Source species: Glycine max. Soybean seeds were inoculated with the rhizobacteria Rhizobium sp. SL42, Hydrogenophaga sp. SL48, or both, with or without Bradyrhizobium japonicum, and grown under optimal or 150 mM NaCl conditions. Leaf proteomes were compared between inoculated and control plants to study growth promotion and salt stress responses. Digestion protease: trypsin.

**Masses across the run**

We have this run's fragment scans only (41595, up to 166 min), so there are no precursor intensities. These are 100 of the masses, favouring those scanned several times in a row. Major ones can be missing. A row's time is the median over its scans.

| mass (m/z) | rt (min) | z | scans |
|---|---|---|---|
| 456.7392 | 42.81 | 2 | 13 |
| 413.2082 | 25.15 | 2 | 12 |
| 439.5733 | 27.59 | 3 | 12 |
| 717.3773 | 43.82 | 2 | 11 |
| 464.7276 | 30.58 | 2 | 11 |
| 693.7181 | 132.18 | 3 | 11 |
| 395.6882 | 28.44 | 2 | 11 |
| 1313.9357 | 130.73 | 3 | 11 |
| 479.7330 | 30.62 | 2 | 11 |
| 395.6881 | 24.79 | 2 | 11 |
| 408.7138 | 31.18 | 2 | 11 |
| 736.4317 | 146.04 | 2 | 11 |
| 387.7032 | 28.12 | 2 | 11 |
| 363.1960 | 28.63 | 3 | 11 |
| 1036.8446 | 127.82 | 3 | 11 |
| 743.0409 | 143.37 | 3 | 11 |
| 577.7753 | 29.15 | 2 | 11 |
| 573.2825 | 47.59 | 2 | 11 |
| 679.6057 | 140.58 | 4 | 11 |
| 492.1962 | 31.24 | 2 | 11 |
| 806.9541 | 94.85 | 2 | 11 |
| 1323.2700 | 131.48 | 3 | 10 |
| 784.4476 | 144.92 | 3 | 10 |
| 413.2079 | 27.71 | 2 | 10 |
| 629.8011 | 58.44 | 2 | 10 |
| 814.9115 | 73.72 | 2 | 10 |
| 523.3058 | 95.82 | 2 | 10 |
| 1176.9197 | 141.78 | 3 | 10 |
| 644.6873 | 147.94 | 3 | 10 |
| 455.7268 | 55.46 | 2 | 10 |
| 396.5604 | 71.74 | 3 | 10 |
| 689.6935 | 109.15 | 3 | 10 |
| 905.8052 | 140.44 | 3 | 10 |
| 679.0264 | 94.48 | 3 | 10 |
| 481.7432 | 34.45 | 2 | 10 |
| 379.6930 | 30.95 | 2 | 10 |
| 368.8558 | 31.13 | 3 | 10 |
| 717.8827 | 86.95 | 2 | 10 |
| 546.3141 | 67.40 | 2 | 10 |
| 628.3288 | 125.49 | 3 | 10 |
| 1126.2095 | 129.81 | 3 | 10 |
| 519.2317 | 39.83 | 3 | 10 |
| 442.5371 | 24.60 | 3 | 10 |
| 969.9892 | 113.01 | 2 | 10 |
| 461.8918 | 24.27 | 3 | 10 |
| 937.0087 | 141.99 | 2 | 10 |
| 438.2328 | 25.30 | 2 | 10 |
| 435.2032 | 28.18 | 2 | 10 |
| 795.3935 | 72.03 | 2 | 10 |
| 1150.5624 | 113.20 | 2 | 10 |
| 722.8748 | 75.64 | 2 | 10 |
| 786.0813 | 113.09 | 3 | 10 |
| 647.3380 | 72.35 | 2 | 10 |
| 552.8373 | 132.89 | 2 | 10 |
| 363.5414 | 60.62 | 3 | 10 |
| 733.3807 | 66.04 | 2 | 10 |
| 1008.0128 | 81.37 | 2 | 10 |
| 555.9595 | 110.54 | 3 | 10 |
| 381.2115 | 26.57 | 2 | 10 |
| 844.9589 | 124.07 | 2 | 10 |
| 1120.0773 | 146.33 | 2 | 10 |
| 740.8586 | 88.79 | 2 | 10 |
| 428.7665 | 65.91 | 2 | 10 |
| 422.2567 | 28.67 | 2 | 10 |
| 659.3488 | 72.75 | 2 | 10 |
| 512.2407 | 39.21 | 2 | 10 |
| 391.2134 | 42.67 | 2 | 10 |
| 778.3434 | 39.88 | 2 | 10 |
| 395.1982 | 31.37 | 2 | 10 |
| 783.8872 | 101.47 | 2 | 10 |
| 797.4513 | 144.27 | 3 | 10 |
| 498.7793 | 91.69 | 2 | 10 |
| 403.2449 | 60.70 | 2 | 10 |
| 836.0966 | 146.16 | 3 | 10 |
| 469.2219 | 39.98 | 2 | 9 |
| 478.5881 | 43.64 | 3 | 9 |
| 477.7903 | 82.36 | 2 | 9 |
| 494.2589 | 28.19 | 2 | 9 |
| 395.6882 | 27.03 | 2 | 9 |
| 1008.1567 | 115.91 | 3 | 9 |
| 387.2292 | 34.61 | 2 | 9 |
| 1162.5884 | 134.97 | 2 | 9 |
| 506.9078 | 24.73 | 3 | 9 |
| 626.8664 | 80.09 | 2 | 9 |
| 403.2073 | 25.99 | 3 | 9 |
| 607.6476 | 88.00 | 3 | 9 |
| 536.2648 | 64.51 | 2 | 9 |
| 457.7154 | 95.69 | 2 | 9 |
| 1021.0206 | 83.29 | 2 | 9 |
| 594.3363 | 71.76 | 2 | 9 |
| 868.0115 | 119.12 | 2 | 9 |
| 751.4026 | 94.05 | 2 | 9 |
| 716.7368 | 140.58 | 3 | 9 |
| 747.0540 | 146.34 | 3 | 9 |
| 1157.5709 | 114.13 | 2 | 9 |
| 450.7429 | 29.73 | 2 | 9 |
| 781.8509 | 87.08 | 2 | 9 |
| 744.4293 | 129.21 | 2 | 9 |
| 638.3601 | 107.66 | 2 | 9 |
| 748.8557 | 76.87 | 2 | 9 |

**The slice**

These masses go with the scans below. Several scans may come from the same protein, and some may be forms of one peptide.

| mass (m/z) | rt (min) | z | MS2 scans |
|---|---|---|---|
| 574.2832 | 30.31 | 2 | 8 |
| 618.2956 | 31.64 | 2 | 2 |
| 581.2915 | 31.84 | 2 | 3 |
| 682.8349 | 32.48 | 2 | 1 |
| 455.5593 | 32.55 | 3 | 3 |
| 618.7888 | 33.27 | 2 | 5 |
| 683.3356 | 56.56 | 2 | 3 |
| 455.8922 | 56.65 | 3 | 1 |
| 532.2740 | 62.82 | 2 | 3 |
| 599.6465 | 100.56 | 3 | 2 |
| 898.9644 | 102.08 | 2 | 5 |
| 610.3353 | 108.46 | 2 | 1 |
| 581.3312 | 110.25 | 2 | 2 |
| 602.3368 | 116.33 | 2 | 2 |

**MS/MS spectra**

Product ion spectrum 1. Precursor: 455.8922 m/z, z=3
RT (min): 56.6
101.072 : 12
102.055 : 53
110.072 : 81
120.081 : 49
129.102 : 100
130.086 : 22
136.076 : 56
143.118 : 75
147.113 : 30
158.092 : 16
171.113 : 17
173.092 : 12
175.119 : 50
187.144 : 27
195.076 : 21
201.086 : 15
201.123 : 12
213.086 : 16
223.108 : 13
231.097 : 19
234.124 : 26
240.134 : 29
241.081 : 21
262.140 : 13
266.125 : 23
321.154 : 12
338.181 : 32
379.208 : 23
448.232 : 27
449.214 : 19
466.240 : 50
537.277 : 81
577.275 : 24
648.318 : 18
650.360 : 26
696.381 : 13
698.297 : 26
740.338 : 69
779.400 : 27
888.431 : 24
Annotation:
y1 +R 175.119
y2 +Y 338.181
y3 +Q 466.240
y4 +A 537.277
y5 +I 650.360
y6 +E 779.400
y1-NH3 158.092
y2-NH3 321.154
y3-H2O 448.232
y3-NH3 449.214
b2-H2O 241.081
b6-H2O 698.297
a1 102.055
a2 231.097
imm. Q 101.072
imm. Y 136.076
Shortlist:
- EEAEKEIAQYR: 0.99
From: a variant or close relative of V-type proton ATPase subunit G (LOC100306550, C6SZU9)

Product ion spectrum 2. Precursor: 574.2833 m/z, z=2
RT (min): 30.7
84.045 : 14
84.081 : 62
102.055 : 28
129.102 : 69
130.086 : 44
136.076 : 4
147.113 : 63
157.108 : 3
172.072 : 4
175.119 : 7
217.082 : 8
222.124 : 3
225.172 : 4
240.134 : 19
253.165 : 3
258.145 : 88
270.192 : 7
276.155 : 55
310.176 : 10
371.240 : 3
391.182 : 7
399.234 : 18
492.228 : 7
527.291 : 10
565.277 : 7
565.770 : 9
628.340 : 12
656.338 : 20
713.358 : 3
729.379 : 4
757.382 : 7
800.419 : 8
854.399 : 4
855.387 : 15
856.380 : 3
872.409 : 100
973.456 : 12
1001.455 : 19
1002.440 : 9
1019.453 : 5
Annotation:
y1 +K 147.113
y2 +E 276.155
y3 +D 391.182
y4 +T 492.228
b2 +RL 270.192
b3 +E 399.234
b4 +Q 527.291
b5 +E 656.338
b6 +T 757.382
b7 +D 872.409
b8 +E 1001.455
y1-H2O 129.102
y1-NH3 130.086
y2-H2O 258.145
y8-H2O 973.456
b2-NH3 253.165
b7-H2O 854.399
b7-NH3 855.387
a3 371.240
a5 628.340
precursor-H2O^2 565.277
precursor-NH3^2 565.770
int. TD 217.082
imm. E-H2O 84.045
imm. K-NH3 84.081
imm. E 102.055
Shortlist:
- RLEQETDEK: 0.99
From: a variant or close relative of V-type proton ATPase subunit G (LOC100306550, C6SZU9)

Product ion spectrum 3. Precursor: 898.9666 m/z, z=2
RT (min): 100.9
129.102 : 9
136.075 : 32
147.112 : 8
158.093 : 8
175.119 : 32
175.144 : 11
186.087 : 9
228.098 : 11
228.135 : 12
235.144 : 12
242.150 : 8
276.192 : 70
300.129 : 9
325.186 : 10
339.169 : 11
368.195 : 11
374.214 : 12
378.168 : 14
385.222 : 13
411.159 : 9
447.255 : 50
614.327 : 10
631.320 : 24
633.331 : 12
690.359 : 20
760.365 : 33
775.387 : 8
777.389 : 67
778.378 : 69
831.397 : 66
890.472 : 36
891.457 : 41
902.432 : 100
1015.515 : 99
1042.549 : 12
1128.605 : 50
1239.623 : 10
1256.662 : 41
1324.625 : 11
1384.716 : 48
Annotation:
y1 +R 175.119
y3 +AQ 374.214
y5 +QE 631.320
y6 +E 760.365
y7 +A 831.397
y8 +A 902.432
y9 +L 1015.515
y10 +L 1128.605
y11 +Q 1256.662
y12 +Q 1384.716
b2 +GQ 186.087
b4 +GG 300.129
y11-NH3 1239.623
a2 158.093
int. GGI 228.135
int. IQ 242.150
Shortlist:
- GQGGIQQLLAAEQEAQR: 0.99
From: V-type proton ATPase subunit G (LOC100306550, C6SZU9)

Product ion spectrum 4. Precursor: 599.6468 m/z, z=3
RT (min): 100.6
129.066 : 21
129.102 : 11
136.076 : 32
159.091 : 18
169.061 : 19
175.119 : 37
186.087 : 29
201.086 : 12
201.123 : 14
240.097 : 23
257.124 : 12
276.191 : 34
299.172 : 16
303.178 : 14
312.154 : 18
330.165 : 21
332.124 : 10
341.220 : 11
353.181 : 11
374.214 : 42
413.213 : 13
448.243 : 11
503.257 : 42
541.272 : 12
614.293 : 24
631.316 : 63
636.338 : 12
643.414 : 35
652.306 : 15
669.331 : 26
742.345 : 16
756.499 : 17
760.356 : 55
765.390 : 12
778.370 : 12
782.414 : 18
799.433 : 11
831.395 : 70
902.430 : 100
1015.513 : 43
Same neutral mass as scan 3, at another charge and at about the same time. Shared peaks include scan 3's b2, y1, y3, y5, y6, y7, y8 and y9.
Annotation:
y1 +R 175.119
y2 +Q 303.178
y3 +A 374.214
y4 +E 503.257
y5 +Q 631.316
y6 +E 760.356
y7 +A 831.395
y8 +A 902.430
y9 +L 1015.513
b2 +GQ 186.087
b5 +GGI 413.213
b6 +Q 541.272
b7 +Q 669.331
b8 +L 782.414
y5-NH3 614.293
y6-H2O 742.345
b2-NH3 169.061
b7-NH3 652.306
b8-NH3 765.390
int. AE 201.086
int. QQ 257.124
int. GIQ 299.172
Shortlist:
- GQGGIQQLLAAEQEAQR: 0.99
From: V-type proton ATPase subunit G (LOC100306550, C6SZU9)

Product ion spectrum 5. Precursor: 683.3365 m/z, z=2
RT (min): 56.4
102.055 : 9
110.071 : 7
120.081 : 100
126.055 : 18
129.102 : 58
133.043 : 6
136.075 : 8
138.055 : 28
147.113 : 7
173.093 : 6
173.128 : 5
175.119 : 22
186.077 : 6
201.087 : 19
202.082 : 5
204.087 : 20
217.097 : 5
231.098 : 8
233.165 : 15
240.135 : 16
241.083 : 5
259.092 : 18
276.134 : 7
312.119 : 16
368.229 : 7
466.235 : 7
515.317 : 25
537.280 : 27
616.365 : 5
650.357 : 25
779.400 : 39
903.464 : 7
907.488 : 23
The same neutral mass as scan 1, in a different charge state and at about the same time. The peaks in common include that scan's y1, y3, y4, y5 and y6.
Annotation:
y1 +R 175.119
y3 +QY 466.235
y4 +A 537.280
y5 +I 650.357
y6 +E 779.400
y7 +K 907.488
b2 +EE 259.092
b2-H2O 241.083
b3-H2O 312.119
a1 102.055
a2 231.098
imm. Y 136.075
Shortlist:
- EEAEKEIAQYR: 0.99
From: a variant or close relative of V-type proton ATPase subunit G (LOC100306550, C6SZU9)

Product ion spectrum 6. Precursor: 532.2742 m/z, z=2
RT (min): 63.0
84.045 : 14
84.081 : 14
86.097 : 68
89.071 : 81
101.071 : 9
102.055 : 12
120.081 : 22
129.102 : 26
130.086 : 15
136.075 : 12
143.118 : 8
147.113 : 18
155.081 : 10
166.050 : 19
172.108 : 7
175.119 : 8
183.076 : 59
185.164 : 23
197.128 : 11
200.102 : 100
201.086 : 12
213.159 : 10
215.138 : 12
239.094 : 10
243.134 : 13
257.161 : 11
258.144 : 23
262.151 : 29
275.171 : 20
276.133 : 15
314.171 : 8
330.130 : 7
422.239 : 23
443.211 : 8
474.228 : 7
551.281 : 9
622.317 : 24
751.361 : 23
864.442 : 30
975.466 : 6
Annotation:
y1 +K 147.113
y2 +Q 275.171
y3 +F 422.239
y4 +E 551.281
y5 +A 622.317
y6 +E 751.361
y7 +L 864.442
b2 +AQ 200.102
y1-H2O 129.102
y1-NH3 130.086
y2-H2O 257.161
y2-NH3 258.144
b2-NH3 183.076
a2 172.108
int. EA 201.086
int. LE-CO 215.138
int. LE 243.134
int. FQ 276.133
int. LEA 314.171
int. EAE 330.130
int. LEAE 443.211
imm. E-H2O 84.045
imm. K-NH3 84.081
imm. L/I 86.097
imm. Q 101.071
imm. E 102.055
imm. F 120.081
Shortlist:
- AQLEAEFQK: 0.99
From: V-type proton ATPase subunit G (LOC100306550, C6SZU9)

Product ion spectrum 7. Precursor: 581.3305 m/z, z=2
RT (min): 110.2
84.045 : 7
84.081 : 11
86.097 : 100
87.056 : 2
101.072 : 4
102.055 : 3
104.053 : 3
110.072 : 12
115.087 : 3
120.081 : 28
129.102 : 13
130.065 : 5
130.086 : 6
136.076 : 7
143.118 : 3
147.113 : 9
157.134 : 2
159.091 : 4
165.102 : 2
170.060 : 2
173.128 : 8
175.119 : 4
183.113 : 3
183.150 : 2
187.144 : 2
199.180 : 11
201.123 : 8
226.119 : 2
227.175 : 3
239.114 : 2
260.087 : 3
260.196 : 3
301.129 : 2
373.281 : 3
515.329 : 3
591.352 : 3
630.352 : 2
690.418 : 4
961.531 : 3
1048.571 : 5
Annotation:
y1 +K 147.113
y2 +L 260.196
y3 +L 373.281
y5 +SM 591.352
y6 +V 690.418
y9 +GDV 961.531
y10 +S 1048.571
b2 +IS 201.123
y1-H2O 129.102
y1-NH3 130.086
b2-H2O 183.113
a2 173.128
int. LL-CO 199.180
int. LL 227.175
int. SGD 260.087
imm. K-NH3 84.081
imm. L/I 86.097
imm. M 104.053
Shortlist:
- ISGDVVSMLLK: 0.99
From: a variant or close relative of V-type proton ATPase subunit G (LOC100306550, C6SZU9)

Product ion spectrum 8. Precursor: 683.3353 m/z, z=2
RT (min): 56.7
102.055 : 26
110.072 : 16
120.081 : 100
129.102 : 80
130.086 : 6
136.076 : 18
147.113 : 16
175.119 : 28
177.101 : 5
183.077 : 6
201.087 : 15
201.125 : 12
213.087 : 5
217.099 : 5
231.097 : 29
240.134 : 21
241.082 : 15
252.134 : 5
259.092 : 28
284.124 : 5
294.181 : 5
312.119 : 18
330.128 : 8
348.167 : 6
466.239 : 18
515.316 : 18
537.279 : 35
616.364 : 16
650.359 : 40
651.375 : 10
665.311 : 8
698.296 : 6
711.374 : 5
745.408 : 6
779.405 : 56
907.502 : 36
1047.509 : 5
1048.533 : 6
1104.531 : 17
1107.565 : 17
Same neutral mass as scan 1, at another charge and at about the same time. Recurring here: scan 1's y1, y3, y4, y5 and y6.
Annotation:
y1 +R 175.119
y3 +QY 466.239
y4 +A 537.279
y5 +I 650.359
y6 +E 779.405
y7 +K 907.502
y9 +AE 1107.565
b2 +EE 259.092
b3 +A 330.128
b2-H2O 241.082
b3-H2O 312.119
b6-H2O 698.296
a1 102.055
a2 231.097
int. EA-H2O 183.077
int. EA 201.087
imm. Y 136.076
Shortlist:
- EEAEKEIAQYR: 0.99
From: a variant or close relative of V-type proton ATPase subunit G (LOC100306550, C6SZU9)

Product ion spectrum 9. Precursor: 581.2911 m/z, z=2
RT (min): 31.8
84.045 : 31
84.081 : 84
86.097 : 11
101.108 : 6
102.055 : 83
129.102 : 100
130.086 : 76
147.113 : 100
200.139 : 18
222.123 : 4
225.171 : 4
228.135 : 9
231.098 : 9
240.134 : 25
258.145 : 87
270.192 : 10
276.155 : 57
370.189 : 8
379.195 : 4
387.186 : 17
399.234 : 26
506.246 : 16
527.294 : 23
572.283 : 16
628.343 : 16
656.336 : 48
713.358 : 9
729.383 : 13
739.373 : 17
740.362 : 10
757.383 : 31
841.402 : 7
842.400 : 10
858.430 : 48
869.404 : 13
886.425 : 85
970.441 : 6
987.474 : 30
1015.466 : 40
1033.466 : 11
Annotation:
y1 +K 147.113
y2 +E 276.155
y4 +TE 506.246
b2 +RL 270.192
b3 +E 399.234
b4 +Q 527.294
b5 +E 656.336
b6 +T 757.383
b6^2 379.195
b7 +E 886.425
b8 +E 1015.466
y1-H2O 129.102
y1-NH3 130.086
y2-H2O 258.145
y3-H2O 387.186
b6-H2O 739.373
b6-NH3 740.362
b6-H2O^2 370.189
b7-NH3 869.404
a5 628.343
a7 858.430
a8 987.474
precursor-H2O^2 572.283
int. ET 231.098
imm. E-H2O 84.045
imm. K-NH3 84.081
imm. L/I 86.097
imm. K 101.108
imm. E 102.055
Shortlist:
- RLEQETEEK: 0.99
From: V-type proton ATPase subunit G (LOC100306550, C6SZU9)

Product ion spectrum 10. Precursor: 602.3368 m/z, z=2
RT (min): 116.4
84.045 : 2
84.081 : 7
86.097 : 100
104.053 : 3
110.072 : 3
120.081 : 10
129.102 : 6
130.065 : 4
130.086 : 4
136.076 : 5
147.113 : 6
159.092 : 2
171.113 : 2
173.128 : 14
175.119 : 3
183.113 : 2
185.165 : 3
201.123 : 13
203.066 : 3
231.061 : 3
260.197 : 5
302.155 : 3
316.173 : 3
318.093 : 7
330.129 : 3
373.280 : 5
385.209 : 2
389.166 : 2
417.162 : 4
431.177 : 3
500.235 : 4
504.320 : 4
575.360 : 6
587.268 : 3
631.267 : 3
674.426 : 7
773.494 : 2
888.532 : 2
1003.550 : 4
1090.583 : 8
Annotation:
y1 +K 147.113
y2 +L 260.197
y3 +L 373.280
y4 +M 504.320
y5 +A 575.360
y6 +V 674.426
y7 +V 773.494
y9 +DD 1003.550
y10 +S 1090.583
b2 +IS 201.123
b4 +DD 431.177
y1-H2O 129.102
y1-NH3 130.086
b2-H2O 183.113
a2 173.128
int. VA 171.113
int. SD 203.066
int. DD 231.061
int. VAM 302.155
int. SDD 318.093
int. DDV 330.129
int. DVVA 385.209
int. SDDV 417.162
imm. K-NH3 84.081
imm. L/I 86.097
imm. M 104.053
Shortlist:
- ISDDVVAMLLK: 0.99
From: V-type proton ATPase subunit G (LOC100306550, C6SZU9)

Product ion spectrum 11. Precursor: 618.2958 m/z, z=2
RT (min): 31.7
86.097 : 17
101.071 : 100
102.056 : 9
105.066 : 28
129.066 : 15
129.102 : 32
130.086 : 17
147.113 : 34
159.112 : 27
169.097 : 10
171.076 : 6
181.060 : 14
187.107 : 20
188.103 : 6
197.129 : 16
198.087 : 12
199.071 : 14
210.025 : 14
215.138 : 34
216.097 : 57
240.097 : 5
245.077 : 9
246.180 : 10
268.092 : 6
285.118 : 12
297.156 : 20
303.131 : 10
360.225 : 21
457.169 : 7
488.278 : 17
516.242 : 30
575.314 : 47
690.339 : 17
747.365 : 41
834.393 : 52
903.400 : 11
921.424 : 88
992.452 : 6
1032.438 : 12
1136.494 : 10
Annotation:
y1 +K 147.113
y2 +V 246.180
y3 +N 360.225
y5 +GA 488.278
y6 +S 575.314
y7 +D 690.339
y8 +G 747.365
y9 +S 834.393
y10 +S 921.424
b2 +VS 187.107
y1-H2O 129.102
y1-NH3 130.086
y11-H2O^2 516.242
b2-H2O 169.097
b3-H2O 297.156
a2 159.112
int. GA 129.066
int. SQ-CO 188.103
int. SQ-H2O 198.087
int. SQ 216.097
int. SQS-H2O 285.118
int. SQS 303.131
imm. Q 101.071
Shortlist:
- VSQSSGDSGANVK: 0.99
From: a variant or close relative of V-type proton ATPase subunit G (LOC100306550, C6SZU9)

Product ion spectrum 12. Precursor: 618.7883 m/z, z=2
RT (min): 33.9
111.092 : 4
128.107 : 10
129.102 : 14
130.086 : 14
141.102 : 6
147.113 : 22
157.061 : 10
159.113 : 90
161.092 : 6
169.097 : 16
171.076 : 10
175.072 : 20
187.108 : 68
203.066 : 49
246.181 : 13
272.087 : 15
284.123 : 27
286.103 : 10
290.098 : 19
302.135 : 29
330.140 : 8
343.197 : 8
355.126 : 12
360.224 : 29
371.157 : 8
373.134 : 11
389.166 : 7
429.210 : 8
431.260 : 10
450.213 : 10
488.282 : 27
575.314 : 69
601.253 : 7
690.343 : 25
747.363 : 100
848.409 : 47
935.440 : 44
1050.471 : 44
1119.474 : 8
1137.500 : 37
Annotation:
y1 +K 147.113
y2 +V 246.181
y3 +N 360.224
y4 +A 431.260
y5 +G 488.282
y6 +S 575.314
y7 +D 690.343
y8 +G 747.363
y9 +T 848.409
y10 +S 935.440
y11 +D 1050.471
y12 +S 1137.500
b2 +VS 187.108
b3 +D 302.135
b4 +S 389.166
y1-H2O 129.102
y1-NH3 130.086
y3-NH3 343.197
b2-H2O 169.097
b3-H2O 284.123
b4-H2O 371.157
a2 159.113
int. SD-CO 175.072
int. SD 203.066
int. SDS-H2O 272.087
int. SDS 290.098
int. SGAN 330.140
Shortlist:
- VSDSTGDSGANVK: 0.99
From: V-type proton ATPase subunit G (LOC100306550, C6SZU9)

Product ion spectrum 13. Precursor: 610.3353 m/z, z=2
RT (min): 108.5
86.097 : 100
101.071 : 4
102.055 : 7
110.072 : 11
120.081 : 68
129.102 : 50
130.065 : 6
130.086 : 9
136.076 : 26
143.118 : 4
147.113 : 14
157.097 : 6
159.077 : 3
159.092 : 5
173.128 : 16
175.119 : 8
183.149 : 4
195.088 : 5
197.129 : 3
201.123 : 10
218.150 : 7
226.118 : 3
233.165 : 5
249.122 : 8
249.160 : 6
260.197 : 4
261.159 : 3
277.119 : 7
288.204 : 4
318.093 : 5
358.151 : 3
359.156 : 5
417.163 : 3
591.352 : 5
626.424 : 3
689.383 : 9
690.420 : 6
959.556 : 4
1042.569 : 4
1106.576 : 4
Relative to scan 10, this peptide measures about 16.00 Da heavier. Shared peaks include that scan's b2, y1 and y2. Moved by the same mass: that scan's y5 to 591.352, y6 to 690.420, y10 to 1106.576.
Annotation:
y1 +K 147.113
y2 +L 260.197
y5 +AM(ox)L 591.352
y6 +V 690.420
y10 1106.576
b2 +IS 201.123
y1-H2O 129.102
y1-NH3 130.086
y6-CH4SO 626.424
a2 173.128
int. SDD 318.093
int. SDDV 417.163
imm. L/I 86.097
Shortlist:
- ISDDVVAM(ox)LLK: 0.99
From: V-type proton ATPase subunit G (LOC100306550, C6SZU9)

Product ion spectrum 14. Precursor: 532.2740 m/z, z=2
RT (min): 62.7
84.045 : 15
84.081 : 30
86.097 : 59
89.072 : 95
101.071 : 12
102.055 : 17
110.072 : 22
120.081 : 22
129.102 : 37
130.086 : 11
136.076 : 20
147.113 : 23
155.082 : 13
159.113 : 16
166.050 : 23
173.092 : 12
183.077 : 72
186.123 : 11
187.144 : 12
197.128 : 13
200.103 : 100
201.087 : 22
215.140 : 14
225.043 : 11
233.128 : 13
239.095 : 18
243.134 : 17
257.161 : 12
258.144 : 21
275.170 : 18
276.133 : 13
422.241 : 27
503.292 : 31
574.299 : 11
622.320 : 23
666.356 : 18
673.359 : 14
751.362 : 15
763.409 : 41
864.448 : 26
The same precursor as scan 6 and at about the same time. Recurring here: that scan's b2, y1, y2, y3, y5, y6 and y7.
Annotation:
y1 +K 147.113
y2 +Q 275.170
y3 +F 422.241
y5 +AE 622.320
y6 +E 751.362
y7 +L 864.448
b2 +AQ 200.103
y1-H2O 129.102
y1-NH3 130.086
y2-H2O 257.161
y2-NH3 258.144
b2-NH3 183.077
int. EA-CO 173.092
int. EA 201.087
int. LE-CO 215.140
int. LE 243.134
int. FQ 276.133
imm. E-H2O 84.045
imm. K-NH3 84.081
imm. L/I 86.097
imm. Q 101.071
imm. E 102.055
imm. F 120.081
Shortlist:
- AQLEAEFQK: 0.99
From: V-type proton ATPase subunit G (LOC100306550, C6SZU9)

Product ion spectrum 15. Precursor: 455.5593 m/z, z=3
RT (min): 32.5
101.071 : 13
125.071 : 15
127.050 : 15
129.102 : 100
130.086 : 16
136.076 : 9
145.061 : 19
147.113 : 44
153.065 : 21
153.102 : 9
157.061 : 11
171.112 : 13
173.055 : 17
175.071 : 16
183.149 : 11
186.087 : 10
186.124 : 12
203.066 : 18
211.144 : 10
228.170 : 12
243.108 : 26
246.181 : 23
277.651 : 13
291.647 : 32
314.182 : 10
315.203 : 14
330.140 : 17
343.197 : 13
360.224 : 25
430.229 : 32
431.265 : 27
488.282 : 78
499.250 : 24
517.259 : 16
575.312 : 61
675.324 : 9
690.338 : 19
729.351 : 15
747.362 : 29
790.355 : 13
Compared with scan 12, this peptide measures about 128.09 Da heavier. The peaks in common include scan 12's y1, y2, y3, y4, y5, y6, y7 and y8. Shifted by that mass: scan 12's b2 to 315.203 (b3 here), b3 to 430.229 (b4 here), b4 to 517.259 (b5 here).
Annotation:
y1 +K 147.113
y2 +V 246.181
y3 +N 360.224
y4 +A 431.265
y5 +G 488.282
y6 +S 575.312
y7 +D 690.338
y8 +G 747.362
b2 +KV 228.170
b3 +S 315.203
b4 +D 430.229
b5 +S 517.259
b7 +TG 675.324
b8 +D 790.355
y1-H2O 129.102
y1-NH3 130.086
y3-NH3 343.197
y8-H2O 729.351
b2-NH3 211.144
b5-H2O 499.250
int. SG-H2O 127.050
int. SG 145.061
int. GD 173.055
int. SD-CO 175.071
int. AN 186.087
int. SD 203.066
int. GAN 243.108
int. SGAN 330.140
Shortlist:
- KVSDSTGDSGANVK: 0.99
From: V-type proton ATPase subunit G (LOC100306550, C6SZU9)

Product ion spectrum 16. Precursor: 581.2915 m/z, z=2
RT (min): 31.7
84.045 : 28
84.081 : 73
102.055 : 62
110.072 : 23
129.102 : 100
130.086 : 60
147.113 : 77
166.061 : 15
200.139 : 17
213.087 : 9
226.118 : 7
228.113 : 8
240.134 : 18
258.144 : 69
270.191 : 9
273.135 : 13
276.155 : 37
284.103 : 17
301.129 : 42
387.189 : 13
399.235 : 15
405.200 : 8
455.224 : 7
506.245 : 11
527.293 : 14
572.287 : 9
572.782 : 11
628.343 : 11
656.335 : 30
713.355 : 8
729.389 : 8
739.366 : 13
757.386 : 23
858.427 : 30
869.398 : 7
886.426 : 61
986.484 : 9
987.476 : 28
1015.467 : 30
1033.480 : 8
Same precursor as scan 9 and at about the same time. Shared peaks include that scan's b4, b5, b6, b7, b8, y1, y2 and y4.
Annotation:
y1 +K 147.113
y2 +E 276.155
y3 +E 405.200
y4 +T 506.245
b2 +RL 270.191
b3 +E 399.235
b4 +Q 527.293
b5 +E 656.335
b6 +T 757.386
b7 +E 886.426
b8 +E 1015.467
y1-H2O 129.102
y1-NH3 130.086
y2-H2O 258.144
y3-H2O 387.189
b6-H2O 739.366
b7-NH3 869.398
a5 628.343
a6 729.389
a7 858.427
a8 987.476
precursor-H2O^2 572.287
precursor-NH3^2 572.782
imm. E-H2O 84.045
imm. K-NH3 84.081
imm. E 102.055
Shortlist:
- RLEQETEEK: 0.99
From: V-type proton ATPase subunit G (LOC100306550, C6SZU9)

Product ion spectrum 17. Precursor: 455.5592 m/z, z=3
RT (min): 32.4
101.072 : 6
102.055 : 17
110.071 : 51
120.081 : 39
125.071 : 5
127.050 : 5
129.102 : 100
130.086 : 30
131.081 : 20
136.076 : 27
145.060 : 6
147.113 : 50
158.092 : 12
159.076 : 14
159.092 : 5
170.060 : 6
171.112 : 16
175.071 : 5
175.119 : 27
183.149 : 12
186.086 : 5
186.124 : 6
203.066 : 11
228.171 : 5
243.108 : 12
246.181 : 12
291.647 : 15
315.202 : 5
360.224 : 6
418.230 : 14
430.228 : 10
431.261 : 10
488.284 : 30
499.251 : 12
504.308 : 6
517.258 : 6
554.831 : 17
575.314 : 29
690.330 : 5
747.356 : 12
The same precursor as scan 15 and at about the same time. Recurring here: that scan's b5, y1, y2, y3, y4, y5, y6 and y8.
Annotation:
y1 +K 147.113
y2 +V 246.181
y3 +N 360.224
y4 +A 431.261
y5 +G 488.284
y6 +S 575.314
y8 +GD 747.356
b2 +KV 228.171
b3 +S 315.202
b4 +D 430.228
b5 +S 517.258
y1-H2O 129.102
y1-NH3 130.086
b5-H2O 499.251
int. GAN 243.108
Shortlist:
- KVSDSTGDSGANVK: 0.99
From: V-type proton ATPase subunit G (LOC100306550, C6SZU9)

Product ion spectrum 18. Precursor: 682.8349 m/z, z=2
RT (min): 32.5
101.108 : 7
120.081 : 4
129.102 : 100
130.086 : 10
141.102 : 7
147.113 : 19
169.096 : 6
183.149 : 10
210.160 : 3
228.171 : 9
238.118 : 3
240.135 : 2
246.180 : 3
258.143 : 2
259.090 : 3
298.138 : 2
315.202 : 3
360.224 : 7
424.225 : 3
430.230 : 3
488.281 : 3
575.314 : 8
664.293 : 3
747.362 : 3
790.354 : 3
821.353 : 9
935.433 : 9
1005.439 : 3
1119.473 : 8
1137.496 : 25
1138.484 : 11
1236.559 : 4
Same neutral mass as scan 17, at another charge and at about the same time. Recurring here: scan 17's b3, b4, y1, y2, y3, y5, y6 and y8.
Annotation:
y1 +K 147.113
y2 +V 246.180
y3 +N 360.224
y5 +GA 488.281
y6 +S 575.314
y8 +GD 747.362
y10 +ST 935.433
y12 +SD 1137.496
y13 +V 1236.559
b2 +KV 228.171
b3 +S 315.202
b4 +D 430.230
b8 790.354
b11 +SGA 1005.439
b12 +N 1119.473
y1-H2O 129.102
y1-NH3 130.086
b2-H2O 210.160
a1 101.108
Shortlist:
- KVSDSTGDSGANVK: 0.99
From: V-type proton ATPase subunit G (LOC100306550, C6SZU9)

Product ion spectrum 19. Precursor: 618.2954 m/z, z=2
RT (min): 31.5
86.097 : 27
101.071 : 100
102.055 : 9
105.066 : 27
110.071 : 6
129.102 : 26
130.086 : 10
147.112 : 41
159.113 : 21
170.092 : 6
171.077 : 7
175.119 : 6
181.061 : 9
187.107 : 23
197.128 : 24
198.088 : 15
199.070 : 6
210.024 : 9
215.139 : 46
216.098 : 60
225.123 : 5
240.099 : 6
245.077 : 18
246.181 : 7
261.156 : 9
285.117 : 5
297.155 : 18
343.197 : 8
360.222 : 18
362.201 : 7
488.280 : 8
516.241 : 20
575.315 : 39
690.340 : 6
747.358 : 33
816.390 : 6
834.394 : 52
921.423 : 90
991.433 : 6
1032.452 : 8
The same precursor as scan 11 and at about the same time. Shared peaks include that scan's y2, y3, y5, y6, y7, y8, y9 and y10.
Annotation:
y1 +K 147.112
y2 +V 246.181
y3 +N 360.222
y5 +GA 488.280
y6 +S 575.315
y7 +D 690.340
y8 +G 747.358
y9 +S 834.394
y10 +S 921.423
b2 +VS 187.107
y1-H2O 129.102
y1-NH3 130.086
y3-NH3 343.197
y9-H2O 816.390
y11-NH3 1032.452
y11-H2O^2 516.241
b3-H2O 297.155
a2 159.113
int. SQ-H2O 198.088
int. SQ 216.098
imm. Q 101.071
Shortlist:
- VSQSSGDSGANVK: 0.99
From: a variant or close relative of V-type proton ATPase subunit G (LOC100306550, C6SZU9)

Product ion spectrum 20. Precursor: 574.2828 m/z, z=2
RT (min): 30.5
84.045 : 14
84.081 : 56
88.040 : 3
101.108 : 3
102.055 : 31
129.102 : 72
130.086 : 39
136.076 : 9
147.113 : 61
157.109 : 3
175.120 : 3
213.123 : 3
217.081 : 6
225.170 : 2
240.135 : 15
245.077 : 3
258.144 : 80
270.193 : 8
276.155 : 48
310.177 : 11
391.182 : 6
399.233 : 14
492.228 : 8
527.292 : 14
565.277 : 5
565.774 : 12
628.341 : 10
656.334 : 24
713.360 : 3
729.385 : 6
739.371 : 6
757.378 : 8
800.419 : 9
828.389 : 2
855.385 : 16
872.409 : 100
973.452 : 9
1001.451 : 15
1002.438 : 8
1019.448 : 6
Same precursor as scan 2 and at about the same time. Recurring here: that scan's b5, b6, b7, b8, y1, y2, y3 and y4.
Annotation:
y1 +K 147.113
y2 +E 276.155
y3 +D 391.182
y4 +T 492.228
b2 +RL 270.193
b3 +E 399.233
b4 +Q 527.292
b5 +E 656.334
b6 +T 757.378
b7 +D 872.409
b8 +E 1001.451
y1-H2O 129.102
y1-NH3 130.086
y2-H2O 258.144
y8-H2O 973.452
b6-H2O 739.371
b7-NH3 855.385
a5 628.341
a6 729.385
precursor-H2O^2 565.277
precursor-NH3^2 565.774
int. TD 217.081
int. DE 245.077
imm. E-H2O 84.045
imm. K-NH3 84.081
imm. D 88.040
imm. K 101.108
imm. E 102.055
Shortlist:
- RLEQETDEK: 0.99
From: a variant or close relative of V-type proton ATPase subunit G (LOC100306550, C6SZU9)

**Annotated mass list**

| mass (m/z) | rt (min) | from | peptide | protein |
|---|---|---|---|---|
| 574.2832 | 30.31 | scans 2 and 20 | RLEQETDEK | a variant or close relative of V-type proton ATPase subunit G (C6SZU9) |
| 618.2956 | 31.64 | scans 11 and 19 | VSQSSGDSGANVK | a variant or close relative of V-type proton ATPase subunit G (C6SZU9) |
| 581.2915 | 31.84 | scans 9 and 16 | RLEQETEEK | V-type proton ATPase subunit G (C6SZU9) |
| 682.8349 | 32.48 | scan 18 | KVSDSTGDSGANVK | V-type proton ATPase subunit G (C6SZU9) |
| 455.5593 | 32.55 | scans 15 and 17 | KVSDSTGDSGANVK | V-type proton ATPase subunit G (C6SZU9) |
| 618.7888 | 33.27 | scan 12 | VSDSTGDSGANVK | V-type proton ATPase subunit G (C6SZU9) |
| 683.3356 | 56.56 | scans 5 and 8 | EEAEKEIAQYR | a variant or close relative of V-type proton ATPase subunit G (C6SZU9) |
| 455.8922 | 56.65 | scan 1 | EEAEKEIAQYR | a variant or close relative of V-type proton ATPase subunit G (C6SZU9) |
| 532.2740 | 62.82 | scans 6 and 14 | AQLEAEFQK | V-type proton ATPase subunit G (C6SZU9) |
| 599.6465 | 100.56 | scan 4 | GQGGIQQLLAAEQEAQR | V-type proton ATPase subunit G (C6SZU9) |
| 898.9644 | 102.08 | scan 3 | GQGGIQQLLAAEQEAQR | V-type proton ATPase subunit G (C6SZU9) |
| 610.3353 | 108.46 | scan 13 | ISDDVVAM(ox)LLK | V-type proton ATPase subunit G (C6SZU9) |
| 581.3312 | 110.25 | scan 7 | ISGDVVSMLLK | a variant or close relative of V-type proton ATPase subunit G (C6SZU9) |
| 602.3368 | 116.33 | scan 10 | ISDDVVAMLLK | V-type proton ATPase subunit G (C6SZU9) |

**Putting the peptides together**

- Scans 1, 2, 3, 4, 5, 6, 7, 8, 9, 10, 11, 12, 13, 14, 15, 16, 17, 18, 19 and 20: 10 peptides of V-type proton ATPase subunit G (LOC100306550, C6SZU9) or of its close relatives.